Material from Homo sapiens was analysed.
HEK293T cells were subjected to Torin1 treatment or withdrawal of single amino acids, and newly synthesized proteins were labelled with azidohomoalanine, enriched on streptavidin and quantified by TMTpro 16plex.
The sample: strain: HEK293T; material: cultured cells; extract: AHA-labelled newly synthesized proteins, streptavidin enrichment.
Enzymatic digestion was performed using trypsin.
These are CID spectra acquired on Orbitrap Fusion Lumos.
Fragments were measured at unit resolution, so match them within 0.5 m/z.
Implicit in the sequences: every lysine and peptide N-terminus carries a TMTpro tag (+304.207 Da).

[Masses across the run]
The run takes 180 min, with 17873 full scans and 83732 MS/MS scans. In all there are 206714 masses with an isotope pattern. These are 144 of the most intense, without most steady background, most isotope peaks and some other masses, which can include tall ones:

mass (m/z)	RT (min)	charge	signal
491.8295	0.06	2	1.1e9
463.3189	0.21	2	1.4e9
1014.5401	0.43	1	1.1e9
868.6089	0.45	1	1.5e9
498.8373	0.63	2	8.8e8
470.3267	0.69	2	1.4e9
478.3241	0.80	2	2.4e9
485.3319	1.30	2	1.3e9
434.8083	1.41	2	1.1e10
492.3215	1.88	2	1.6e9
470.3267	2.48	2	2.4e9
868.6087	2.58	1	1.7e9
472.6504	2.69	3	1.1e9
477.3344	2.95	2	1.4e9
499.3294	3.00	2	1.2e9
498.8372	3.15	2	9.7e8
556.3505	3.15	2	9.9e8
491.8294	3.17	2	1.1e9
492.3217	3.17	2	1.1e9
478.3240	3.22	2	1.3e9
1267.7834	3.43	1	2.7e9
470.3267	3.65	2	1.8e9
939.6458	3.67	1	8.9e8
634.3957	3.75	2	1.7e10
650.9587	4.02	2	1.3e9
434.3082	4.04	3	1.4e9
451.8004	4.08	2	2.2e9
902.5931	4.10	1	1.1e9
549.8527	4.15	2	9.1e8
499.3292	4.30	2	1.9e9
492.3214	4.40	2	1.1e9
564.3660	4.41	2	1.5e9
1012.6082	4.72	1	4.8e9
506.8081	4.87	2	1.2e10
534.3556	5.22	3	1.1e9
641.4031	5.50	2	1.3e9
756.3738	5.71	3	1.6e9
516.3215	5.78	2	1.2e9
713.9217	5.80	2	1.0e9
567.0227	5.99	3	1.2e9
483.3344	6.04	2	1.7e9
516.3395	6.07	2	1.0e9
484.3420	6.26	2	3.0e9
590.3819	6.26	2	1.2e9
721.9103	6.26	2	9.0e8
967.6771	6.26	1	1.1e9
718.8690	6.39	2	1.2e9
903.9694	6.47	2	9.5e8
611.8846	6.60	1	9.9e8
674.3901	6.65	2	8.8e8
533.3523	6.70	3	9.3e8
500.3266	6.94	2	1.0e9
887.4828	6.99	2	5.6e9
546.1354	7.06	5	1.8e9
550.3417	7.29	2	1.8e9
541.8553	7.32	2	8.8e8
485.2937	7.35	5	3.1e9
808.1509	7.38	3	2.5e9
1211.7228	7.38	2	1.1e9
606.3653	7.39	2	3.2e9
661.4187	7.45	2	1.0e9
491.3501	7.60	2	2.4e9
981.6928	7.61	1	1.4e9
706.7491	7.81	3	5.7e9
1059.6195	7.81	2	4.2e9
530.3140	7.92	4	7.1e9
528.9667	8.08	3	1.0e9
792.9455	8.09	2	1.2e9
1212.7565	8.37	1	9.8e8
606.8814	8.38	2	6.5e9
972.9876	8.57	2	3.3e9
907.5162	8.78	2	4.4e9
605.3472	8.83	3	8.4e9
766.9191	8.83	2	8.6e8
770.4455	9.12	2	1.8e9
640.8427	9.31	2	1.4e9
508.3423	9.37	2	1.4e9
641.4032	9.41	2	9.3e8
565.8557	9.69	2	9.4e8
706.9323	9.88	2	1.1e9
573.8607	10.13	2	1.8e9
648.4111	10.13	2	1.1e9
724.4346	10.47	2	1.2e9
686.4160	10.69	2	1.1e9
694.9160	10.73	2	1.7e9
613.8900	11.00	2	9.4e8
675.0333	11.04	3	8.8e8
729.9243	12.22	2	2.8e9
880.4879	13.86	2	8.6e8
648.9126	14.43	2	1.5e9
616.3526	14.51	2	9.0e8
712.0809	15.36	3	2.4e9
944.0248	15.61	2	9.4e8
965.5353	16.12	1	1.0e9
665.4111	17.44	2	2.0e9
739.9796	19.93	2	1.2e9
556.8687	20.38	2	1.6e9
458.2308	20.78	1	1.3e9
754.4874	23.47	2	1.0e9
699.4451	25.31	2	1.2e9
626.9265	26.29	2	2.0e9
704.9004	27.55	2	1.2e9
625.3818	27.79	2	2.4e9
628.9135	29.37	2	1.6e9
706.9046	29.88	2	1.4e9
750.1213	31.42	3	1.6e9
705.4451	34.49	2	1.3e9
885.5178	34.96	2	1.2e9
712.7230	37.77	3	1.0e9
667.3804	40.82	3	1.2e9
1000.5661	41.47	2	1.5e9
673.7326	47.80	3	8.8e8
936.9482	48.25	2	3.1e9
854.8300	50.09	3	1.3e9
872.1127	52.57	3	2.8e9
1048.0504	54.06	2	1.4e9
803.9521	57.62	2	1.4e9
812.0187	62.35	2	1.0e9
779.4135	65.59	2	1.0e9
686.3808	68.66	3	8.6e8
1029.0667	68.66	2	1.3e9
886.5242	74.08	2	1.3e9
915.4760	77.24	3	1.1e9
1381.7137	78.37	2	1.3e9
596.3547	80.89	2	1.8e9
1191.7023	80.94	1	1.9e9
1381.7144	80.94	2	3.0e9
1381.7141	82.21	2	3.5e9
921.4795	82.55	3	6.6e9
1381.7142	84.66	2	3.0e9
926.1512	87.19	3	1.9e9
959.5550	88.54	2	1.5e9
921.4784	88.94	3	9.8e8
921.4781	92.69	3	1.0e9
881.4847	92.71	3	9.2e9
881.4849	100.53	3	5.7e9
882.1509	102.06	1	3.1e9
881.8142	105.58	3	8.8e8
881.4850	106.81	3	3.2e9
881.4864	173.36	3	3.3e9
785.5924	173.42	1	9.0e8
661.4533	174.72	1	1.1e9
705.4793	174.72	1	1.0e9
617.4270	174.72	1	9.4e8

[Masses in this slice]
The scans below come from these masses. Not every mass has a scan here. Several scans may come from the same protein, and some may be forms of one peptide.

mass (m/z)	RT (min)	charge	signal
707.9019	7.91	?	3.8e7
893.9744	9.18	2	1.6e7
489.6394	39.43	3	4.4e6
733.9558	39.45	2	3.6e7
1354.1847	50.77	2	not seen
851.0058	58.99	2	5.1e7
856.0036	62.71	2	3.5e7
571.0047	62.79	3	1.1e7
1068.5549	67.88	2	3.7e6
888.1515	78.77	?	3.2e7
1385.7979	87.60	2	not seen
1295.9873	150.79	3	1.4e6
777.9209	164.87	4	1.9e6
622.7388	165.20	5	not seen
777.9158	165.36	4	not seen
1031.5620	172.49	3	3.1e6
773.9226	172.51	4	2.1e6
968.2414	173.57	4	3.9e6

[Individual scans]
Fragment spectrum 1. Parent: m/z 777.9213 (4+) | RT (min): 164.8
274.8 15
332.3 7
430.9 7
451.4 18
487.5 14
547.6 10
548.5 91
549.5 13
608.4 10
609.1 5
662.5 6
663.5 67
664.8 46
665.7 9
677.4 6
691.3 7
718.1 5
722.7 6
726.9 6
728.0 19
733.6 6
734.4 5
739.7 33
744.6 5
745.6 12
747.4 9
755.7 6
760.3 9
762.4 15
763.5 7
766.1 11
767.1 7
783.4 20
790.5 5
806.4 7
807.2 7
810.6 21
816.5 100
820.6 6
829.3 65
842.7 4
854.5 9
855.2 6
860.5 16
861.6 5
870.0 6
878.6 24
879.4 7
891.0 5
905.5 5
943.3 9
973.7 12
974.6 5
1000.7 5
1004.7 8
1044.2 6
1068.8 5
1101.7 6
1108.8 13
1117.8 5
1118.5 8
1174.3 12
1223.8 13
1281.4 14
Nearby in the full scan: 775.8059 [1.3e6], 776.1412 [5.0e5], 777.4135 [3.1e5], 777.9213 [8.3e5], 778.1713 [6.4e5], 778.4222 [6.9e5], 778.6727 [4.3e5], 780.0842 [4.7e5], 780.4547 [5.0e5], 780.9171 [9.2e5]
Ions assigned: {"332.3": "y3^2", "451.4": "y1", "487.5": "b6^2", "548.5": "y2", "549.5": "y2 isotope", "663.5": "y3", "677.4": "y9^2", "744.6": "y4-H2O", "745.6": "y4-NH3", "747.4": "b4", "762.4": "y4", "763.5": "y4 isotope", "829.3": "b12^2", "860.5": "b5", "861.6": "b5 isotope", "878.6": "b13^2", "891.0": "y13^2", "943.3": "b14^2", "973.7": "b6", "974.6": "b6 isotope", "1000.7": "b15^2", "1044.2": "b16^2", "1068.8": "y16^2", "1101.7": "b7", "1108.8": "b17-H2O^2", "1117.8": "b17^2", "1174.3": "b18^2", "1223.8": "b19^2", "1281.4": "b20^2"}
Peptide call: ELEALIQNLDNVVEDSM[Oxidation]LVDPK
ID confidence: 0.99
Also possible: n/a
Source protein: Vigilin (HDLBP, Q00341)

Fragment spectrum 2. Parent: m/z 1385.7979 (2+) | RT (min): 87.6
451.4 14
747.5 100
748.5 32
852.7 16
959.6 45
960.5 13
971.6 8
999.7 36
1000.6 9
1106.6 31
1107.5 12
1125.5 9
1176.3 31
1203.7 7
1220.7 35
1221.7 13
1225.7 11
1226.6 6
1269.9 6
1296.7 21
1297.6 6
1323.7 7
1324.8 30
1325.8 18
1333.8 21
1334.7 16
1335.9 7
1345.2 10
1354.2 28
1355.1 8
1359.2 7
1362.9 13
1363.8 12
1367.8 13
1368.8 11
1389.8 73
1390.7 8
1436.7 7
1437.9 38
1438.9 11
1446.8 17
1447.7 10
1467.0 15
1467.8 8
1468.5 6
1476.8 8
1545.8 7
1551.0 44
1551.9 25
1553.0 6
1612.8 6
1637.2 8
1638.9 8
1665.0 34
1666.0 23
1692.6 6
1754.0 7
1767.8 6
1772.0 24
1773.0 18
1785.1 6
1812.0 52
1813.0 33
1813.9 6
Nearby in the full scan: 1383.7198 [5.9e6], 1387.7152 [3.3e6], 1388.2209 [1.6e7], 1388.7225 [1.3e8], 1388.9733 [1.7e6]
Ions assigned: {"451.4": "y1", "747.5": "y4", "748.5": "y4 isotope", "852.7": "b2", "959.6": "y6", "960.5": "y6 isotope", "971.6": "a3", "999.7": "b3", "1000.6": "b3 isotope", "1106.6": "y7", "1107.5": "y7 isotope", "1176.3": "y15^2", "1203.7": "y8-NH3", "1220.7": "y8", "1221.7": "y8 isotope", "1225.7": "b5", "1226.6": "b5 isotope", "1296.7": "a6", "1324.8": "b6", "1325.8": "b6 isotope", "1333.8": "y9", "1334.7": "y9 isotope", "1437.9": "b7", "1438.9": "b7 isotope", "1446.8": "y10", "1447.7": "y10 isotope", "1545.8": "y11", "1551.0": "b8", "1551.9": "b8 isotope", "1665.0": "b9", "1666.0": "b9 isotope", "1754.0": "y13-H2O", "1772.0": "y13", "1773.0": "y13 isotope", "1812.0": "b10", "1813.0": "b10 isotope"}
Peptide call: DKFPEVIINFPDPAQK
ID confidence: 0.99
Also possible: n/a
Source protein: Vigilin (HDLBP, Q00341)

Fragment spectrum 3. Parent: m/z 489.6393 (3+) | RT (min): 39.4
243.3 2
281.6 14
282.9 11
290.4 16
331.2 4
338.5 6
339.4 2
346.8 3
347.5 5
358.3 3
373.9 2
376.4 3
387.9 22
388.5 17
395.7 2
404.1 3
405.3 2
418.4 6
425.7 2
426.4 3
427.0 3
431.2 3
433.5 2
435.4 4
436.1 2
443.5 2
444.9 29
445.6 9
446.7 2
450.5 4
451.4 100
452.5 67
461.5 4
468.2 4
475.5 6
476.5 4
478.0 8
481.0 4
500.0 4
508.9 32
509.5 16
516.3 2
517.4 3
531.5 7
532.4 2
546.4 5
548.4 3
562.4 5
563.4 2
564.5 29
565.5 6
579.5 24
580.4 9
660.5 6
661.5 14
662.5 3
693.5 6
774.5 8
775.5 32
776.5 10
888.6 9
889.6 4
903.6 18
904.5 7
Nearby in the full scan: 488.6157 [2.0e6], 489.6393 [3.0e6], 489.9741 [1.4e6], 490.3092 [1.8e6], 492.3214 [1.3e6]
Ions assigned: {"282.9": "y2^2", "387.9": "b4^2", "418.4": "b1", "451.4": "y1", "461.5": "y5^2", "508.9": "b6^2", "546.4": "b2", "564.5": "y2", "565.5": "y2 isotope", "661.5": "b3", "662.5": "b3 isotope", "693.5": "y3", "774.5": "b4", "903.6": "b5", "904.5": "b5 isotope"}
Peptide call: LQDLELK
ID confidence: 0.95
Also possible: n/a
Source protein: Vigilin (HDLBP, Q00341) (or a close relative)

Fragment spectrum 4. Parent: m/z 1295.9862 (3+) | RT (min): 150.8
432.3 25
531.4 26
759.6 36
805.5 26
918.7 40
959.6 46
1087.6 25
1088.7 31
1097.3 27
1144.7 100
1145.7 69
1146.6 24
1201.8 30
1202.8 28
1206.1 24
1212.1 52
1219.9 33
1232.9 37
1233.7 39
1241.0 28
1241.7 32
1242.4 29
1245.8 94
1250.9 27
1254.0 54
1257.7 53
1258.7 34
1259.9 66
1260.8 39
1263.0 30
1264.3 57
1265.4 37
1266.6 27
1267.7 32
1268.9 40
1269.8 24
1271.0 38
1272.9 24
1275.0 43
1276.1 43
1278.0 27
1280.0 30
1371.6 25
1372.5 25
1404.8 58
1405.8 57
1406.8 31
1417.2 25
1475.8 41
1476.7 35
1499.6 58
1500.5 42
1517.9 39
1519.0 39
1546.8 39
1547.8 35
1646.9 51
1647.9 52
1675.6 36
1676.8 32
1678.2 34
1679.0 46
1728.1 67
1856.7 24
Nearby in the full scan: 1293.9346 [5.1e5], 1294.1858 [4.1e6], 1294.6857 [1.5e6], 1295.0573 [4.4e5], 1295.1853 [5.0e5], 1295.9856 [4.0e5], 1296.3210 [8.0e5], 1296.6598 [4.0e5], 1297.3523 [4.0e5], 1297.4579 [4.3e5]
Ions assigned: {"432.3": "y3", "531.4": "y4", "759.6": "y6", "805.5": "b6", "918.7": "b7", "959.6": "y8", "1087.6": "y9", "1088.7": "b9-H2O", "1097.3": "b19-H2O^2", "1144.7": "y10", "1145.7": "y10 isotope", "1201.8": "b10-H2O", "1202.8": "b10-H2O isotope", "1206.1": "b21^2", "1219.9": "b10", "1241.0": "y22^2", "1257.7": "y11", "1258.7": "y11 isotope", "1272.9": "b11-H2O", "1371.6": "b24^2", "1404.8": "y12", "1475.8": "y13", "1476.7": "y13 isotope", "1546.8": "y14", "1547.8": "y14 isotope", "1728.1": "b31^2", "1856.7": "b33^2"}
Peptide call: ASGATILSTLAN[Deamidated]LEGEETFEAAM[Oxidation]LGQAEEVVQER
ID confidence: 0.85
Also possible: ASGATILSTLANLEGEETFEAAM[Oxidation]LGQAEEVVQER with an M+1 precursor 0.05
Source protein: T-complex protein 1 subunit alpha (TCP1, P17987)

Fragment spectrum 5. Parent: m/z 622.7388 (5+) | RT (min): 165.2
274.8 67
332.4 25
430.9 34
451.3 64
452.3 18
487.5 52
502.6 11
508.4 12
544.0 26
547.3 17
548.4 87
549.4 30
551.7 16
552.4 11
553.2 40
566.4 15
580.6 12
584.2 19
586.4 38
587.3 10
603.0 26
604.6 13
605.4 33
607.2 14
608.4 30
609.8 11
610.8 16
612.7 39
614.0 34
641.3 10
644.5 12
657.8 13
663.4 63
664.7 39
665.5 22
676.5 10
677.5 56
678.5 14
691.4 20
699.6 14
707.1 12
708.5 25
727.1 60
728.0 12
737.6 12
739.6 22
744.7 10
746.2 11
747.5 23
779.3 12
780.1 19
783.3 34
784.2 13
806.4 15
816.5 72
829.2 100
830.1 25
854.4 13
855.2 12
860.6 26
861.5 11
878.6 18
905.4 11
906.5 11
Ions assigned: {"451.3": "y1", "452.3": "y1 isotope", "547.3": "b2", "548.4": "y2", "549.4": "y2 isotope", "663.4": "y3", "676.5": "b3", "677.5": "y9^2", "727.1": "y10^2", "747.5": "b4", "829.2": "b12^2", "860.6": "b5", "861.5": "b5 isotope", "878.6": "b13^2"}
Peptide call: ELEALIQNLDNVVEDSM[Oxidation]LVDPK with an M+1 precursor
ID confidence: 0.90
Also possible: n/a
Source protein: Vigilin (HDLBP, Q00341)

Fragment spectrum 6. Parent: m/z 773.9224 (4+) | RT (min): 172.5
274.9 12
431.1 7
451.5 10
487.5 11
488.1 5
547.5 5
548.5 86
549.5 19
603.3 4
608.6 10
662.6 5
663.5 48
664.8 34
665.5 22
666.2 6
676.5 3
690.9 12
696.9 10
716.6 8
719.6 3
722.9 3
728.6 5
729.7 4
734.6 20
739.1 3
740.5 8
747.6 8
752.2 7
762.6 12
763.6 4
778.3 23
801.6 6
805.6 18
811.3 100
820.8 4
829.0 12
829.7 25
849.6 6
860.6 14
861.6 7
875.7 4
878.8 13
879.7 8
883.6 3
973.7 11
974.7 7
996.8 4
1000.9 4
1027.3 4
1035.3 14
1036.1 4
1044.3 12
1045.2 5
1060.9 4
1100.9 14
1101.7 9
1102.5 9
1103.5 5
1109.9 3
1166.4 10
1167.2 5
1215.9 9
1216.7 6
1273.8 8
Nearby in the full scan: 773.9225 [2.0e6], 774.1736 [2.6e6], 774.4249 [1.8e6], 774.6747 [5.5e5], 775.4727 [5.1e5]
Against scan 1, this peptide measures about 16.00 Da lighter. Shared peaks include scan 1's b12^2, b13^2, b15^2, b16^2, y1, y2, y3 and y4. Shifted by that mass, divided by the ion's charge: scan 1's b17^2 to 1109.9, b18^2 to 1166.4, y16^2 to 1060.9.
Ions assigned: {"274.9": "y2^2", "451.5": "y1", "487.5": "b6^2", "548.5": "y2", "549.5": "y2 isotope", "608.6": "b8^2", "663.5": "y3", "676.5": "b3", "747.6": "b4", "762.6": "y4", "763.6": "y4 isotope", "829.0": "b12^2", "860.6": "b5", "861.6": "b5 isotope", "875.7": "y5", "878.8": "b13^2", "973.7": "b6", "974.7": "b6 isotope", "996.8": "y15^2", "1000.9": "b15^2", "1035.3": "b16-H2O^2", "1044.3": "b16^2", "1060.9": "y16^2", "1100.9": "b17-H2O^2", "1109.9": "b17^2", "1166.4": "b18^2", "1215.9": "b8 or b19^2"}
Peptide call: ELEALIQNLDNVVEDSMLVDPK
ID confidence: 0.99
Also possible: n/a
Source protein: Vigilin (HDLBP, Q00341)

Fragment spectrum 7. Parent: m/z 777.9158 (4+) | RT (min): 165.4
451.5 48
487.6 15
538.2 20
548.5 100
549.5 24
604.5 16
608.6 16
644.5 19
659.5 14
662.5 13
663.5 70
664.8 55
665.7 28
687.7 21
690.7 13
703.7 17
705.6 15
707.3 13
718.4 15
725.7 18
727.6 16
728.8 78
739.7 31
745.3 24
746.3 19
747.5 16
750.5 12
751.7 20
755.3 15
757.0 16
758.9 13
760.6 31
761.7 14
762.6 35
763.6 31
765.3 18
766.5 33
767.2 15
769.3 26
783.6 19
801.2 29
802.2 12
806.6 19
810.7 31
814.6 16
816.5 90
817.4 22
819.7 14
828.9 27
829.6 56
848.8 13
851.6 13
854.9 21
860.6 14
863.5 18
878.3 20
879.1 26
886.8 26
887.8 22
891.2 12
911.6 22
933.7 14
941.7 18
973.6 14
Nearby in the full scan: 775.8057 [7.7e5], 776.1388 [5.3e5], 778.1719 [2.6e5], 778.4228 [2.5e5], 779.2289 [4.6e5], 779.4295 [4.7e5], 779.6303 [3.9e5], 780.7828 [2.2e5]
Same precursor as scan 1. The peaks in common include scan 1's b5, b6, y1, y2, y3, y4 and y13^2.
Ions assigned: {"451.5": "y1", "548.5": "y2", "549.5": "y2 isotope", "663.5": "y3", "762.6": "y4", "860.6": "b5", "891.2": "y13^2", "973.6": "b6"}
Peptide call: ELEALIQNLDNVVEDSM[Oxidation]LVDPK
ID confidence: 0.90
Also possible: n/a
Source protein: Vigilin (HDLBP, Q00341)

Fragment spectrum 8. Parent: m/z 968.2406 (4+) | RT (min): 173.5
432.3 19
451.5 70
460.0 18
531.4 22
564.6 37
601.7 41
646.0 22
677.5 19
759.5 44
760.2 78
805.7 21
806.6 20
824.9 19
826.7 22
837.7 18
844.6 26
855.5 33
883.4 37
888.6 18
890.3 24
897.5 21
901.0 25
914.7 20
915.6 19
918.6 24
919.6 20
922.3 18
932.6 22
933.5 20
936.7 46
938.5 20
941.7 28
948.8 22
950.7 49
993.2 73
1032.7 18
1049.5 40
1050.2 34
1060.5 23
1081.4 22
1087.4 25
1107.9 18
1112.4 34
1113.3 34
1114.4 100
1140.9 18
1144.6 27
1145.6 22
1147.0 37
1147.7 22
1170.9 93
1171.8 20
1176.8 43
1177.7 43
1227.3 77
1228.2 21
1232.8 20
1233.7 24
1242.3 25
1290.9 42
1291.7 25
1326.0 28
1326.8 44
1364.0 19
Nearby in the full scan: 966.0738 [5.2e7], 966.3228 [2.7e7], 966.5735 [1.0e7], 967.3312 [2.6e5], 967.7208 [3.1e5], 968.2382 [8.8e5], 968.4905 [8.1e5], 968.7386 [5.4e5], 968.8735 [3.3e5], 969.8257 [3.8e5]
Ions assigned: {"432.3": "y3", "531.4": "y4", "759.5": "y6", "805.7": "b6", "888.6": "y7", "918.6": "b7", "1032.7": "b18^2", "1087.4": "y9", "1112.4": "y20^2", "1144.6": "y10", "1145.6": "y10 isotope", "1170.9": "b20^2", "1176.8": "y21^2", "1290.9": "y23^2 or b11", "1364.0": "b24^2"}
Peptide call: ASGATILSTLAN[Deamidated]LEGEETFEAAMLGQAEEVVQER
ID confidence: 0.30
Also possible: something else 0.70
Source protein: T-complex protein 1 subunit alpha (TCP1, P17987), if the peptide is right

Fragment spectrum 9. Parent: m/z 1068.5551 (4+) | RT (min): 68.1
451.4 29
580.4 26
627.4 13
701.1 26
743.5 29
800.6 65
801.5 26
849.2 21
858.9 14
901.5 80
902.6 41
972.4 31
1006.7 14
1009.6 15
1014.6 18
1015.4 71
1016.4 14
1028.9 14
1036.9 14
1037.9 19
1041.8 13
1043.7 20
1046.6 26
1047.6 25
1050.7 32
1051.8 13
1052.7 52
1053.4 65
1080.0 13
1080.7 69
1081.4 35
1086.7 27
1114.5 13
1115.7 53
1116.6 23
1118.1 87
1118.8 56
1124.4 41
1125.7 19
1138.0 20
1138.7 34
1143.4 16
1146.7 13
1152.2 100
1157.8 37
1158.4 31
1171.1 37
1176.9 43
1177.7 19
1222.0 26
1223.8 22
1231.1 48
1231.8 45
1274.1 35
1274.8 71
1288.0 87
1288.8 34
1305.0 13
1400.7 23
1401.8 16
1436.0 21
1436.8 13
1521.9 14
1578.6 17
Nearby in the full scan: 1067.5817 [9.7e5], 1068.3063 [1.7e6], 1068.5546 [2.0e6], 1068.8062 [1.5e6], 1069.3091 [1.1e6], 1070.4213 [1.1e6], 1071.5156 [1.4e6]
Ions assigned: {"451.4": "y1", "580.4": "y2", "627.4": "b8^2", "701.1": "b9^2", "743.5": "y3", "800.6": "y4", "801.5": "y4 isotope", "849.2": "y12^2", "858.9": "b17^3", "901.5": "y5", "902.6": "y5 isotope", "972.4": "b20^3", "1006.7": "y21^3", "1014.6": "y6", "1052.7": "b22^3", "1080.7": "b13^2", "1115.7": "y7", "1116.6": "y7 isotope", "1125.7": "b7", "1138.0": "b14^2", "1157.8": "b25^3 or b15-H2O^2", "1176.9": "b26^3", "1223.8": "b16^2", "1231.1": "b27^3", "1274.1": "b28^3", "1288.0": "b17^2", "1400.7": "b9", "1401.8": "b9 isotope", "1436.0": "y20^2", "1521.9": "b21^2", "1578.6": "b22^2"}
Peptide call: LEHDVNIQFPDKDDGNQPQDQITITGYEK with an M+1 precursor
ID confidence: 0.45
Also possible: LEHDVNIQFPDKDDGN[Deamidated]QPQDQITITGYEK 0.10; LEHDVNIQFPDKDDGNQ[Deamidated]PQDQITITGYEK 0.10; LEHDVNIQFPDKDDGNQPQ[Deamidated]DQITITGYEK 0.05; something else 0.30
Source protein: Vigilin (HDLBP, Q00341), if the peptide is right

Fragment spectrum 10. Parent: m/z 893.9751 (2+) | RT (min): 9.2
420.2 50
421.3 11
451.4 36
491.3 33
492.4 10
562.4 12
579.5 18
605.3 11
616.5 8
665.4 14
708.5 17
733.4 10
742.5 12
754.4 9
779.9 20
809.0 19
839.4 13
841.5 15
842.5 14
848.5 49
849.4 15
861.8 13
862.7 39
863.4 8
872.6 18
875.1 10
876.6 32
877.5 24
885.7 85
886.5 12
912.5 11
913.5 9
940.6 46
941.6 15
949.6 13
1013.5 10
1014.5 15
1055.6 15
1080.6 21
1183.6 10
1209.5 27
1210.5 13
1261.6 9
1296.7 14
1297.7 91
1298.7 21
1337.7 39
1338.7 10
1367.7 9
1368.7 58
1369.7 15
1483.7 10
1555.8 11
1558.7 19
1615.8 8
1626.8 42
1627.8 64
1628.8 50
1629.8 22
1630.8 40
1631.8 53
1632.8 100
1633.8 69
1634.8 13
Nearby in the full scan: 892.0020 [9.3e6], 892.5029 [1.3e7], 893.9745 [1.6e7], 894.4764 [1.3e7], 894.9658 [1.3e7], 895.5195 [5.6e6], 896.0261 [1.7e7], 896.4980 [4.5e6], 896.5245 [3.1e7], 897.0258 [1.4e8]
Ions assigned: {"420.2": "b1", "421.3": "b1 isotope", "451.4": "y1", "491.3": "b2", "492.4": "b2 isotope", "562.4": "y2-H2O", "754.4": "y4", "841.5": "y5", "912.5": "y6", "1013.5": "y7", "1296.7": "y9", "1367.7": "y10"}
Peptide call: DAPWTASSSEK
ID confidence: 0.90
Also possible: n/a
Source protein: Vigilin (HDLBP, Q00341)

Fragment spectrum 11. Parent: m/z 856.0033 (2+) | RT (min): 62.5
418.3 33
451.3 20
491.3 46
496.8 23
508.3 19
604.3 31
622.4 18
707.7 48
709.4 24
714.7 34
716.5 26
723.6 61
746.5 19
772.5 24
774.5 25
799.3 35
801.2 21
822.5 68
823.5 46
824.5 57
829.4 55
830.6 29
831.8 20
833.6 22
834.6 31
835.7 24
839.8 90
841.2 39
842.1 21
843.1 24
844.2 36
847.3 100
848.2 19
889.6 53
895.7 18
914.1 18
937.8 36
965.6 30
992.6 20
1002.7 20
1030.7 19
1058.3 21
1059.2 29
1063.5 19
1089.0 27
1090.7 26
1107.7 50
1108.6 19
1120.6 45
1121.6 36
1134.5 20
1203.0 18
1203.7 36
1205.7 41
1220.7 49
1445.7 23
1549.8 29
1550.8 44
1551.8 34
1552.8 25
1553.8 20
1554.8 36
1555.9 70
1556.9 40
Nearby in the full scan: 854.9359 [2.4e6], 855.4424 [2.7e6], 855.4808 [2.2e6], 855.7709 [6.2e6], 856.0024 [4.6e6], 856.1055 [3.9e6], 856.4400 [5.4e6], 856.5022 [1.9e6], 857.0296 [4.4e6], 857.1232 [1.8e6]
Ions assigned: {"451.3": "y1", "491.3": "b1", "508.3": "y2", "604.3": "b2", "622.4": "y3", "709.4": "y4", "746.5": "a4", "774.5": "b4", "822.5": "y5", "823.5": "y5 isotope", "847.3": "prec-H2O^2", "889.6": "b5", "937.8": "y6", "1002.7": "b6", "1090.7": "y8-NH3", "1107.7": "y8", "1108.6": "y8 isotope", "1203.7": "b8", "1220.7": "y9"}
Peptide call: WIGLDLSNGK
ID confidence: 0.99
Also possible: n/a
Source protein: T-complex protein 1 subunit alpha (TCP1, P17987)

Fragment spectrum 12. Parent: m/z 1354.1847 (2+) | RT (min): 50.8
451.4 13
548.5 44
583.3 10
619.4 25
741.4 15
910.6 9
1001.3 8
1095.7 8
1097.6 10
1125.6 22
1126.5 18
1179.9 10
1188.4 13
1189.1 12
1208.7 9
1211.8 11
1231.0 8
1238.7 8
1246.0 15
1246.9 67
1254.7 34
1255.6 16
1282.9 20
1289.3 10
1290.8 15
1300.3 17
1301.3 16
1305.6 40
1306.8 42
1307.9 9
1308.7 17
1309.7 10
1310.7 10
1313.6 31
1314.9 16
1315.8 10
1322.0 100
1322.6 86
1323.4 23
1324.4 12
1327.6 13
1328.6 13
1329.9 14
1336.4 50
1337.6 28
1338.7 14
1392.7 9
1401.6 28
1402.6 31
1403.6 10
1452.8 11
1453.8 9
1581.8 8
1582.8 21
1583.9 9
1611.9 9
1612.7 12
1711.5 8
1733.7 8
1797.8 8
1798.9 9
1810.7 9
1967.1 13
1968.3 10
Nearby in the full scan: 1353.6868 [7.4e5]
Ions assigned: {"451.4": "y1", "548.5": "y2", "619.4": "y3", "1097.6": "a8", "1125.6": "b8", "1126.5": "b8 isotope", "1208.7": "y9", "1254.7": "b9", "1255.6": "b9 isotope", "1305.6": "y10", "1401.6": "b10", "1402.6": "b10 isotope", "1452.8": "y11", "1453.8": "y11 isotope", "1581.8": "y12", "1797.8": "y14", "1798.9": "y14 isotope"}
Peptide call: APDM[Oxidation]SSSEEFPSFGAQVAPK with an M+1 precursor
ID confidence: 0.90
Also possible: n/a
Source protein: Vigilin (HDLBP, Q00341)

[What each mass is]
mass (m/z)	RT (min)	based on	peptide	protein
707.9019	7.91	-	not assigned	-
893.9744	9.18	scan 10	DAPWTASSSEK	HDLBP
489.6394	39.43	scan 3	LQDLELK	HDLBP (or a close relative)
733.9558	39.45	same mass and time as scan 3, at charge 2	LQDLELK	HDLBP (or a close relative)
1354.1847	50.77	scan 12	APDM[Oxidation]SSSEEFPSFGAQVAPK with an M+1 precursor	HDLBP
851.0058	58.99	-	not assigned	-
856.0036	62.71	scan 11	WIGLDLSNGK	TCP1
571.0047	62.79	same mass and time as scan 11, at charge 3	WIGLDLSNGK	TCP1
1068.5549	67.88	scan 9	LEHDVNIQFPDKDDGNQPQDQITITGYEK with an M+1 precursor (only a guess)	HDLBP, if the peptide is right
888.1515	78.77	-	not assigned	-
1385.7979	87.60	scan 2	DKFPEVIINFPDPAQK	HDLBP
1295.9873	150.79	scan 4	ASGATILSTLAN[Deamidated]LEGEETFEAAM[Oxidation]LGQAEEVVQER (modification uncertain)	TCP1
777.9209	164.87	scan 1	ELEALIQNLDNVVEDSM[Oxidation]LVDPK	HDLBP
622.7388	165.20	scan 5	ELEALIQNLDNVVEDSM[Oxidation]LVDPK with an M+1 precursor	HDLBP
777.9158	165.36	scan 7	ELEALIQNLDNVVEDSM[Oxidation]LVDPK	HDLBP
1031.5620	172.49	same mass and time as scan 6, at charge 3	ELEALIQNLDNVVEDSMLVDPK	HDLBP
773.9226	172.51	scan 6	ELEALIQNLDNVVEDSMLVDPK	HDLBP
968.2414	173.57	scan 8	ASGATILSTLAN[Deamidated]LEGEETFEAAMLGQAEEVVQER (only a guess)	TCP1, if the peptide is right

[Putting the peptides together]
- Scans 1, 2, 3, 5, 6, 7, 10 and 12: 5 peptides of Vigilin (HDLBP, Q00341). These scans cover residues 173-179, 535-550, 789-810 and 1230-1260 of its 1268 residues. 1 of the peptides could also come from a close relative. Scan 9 may belong here too.
- Scans 4 and 11: 2 peptides of T-complex protein 1 subunit alpha (TCP1, P17987). These scans cover residues 322-355 and 485-494 of its 556 residues. Scan 8 may belong here too.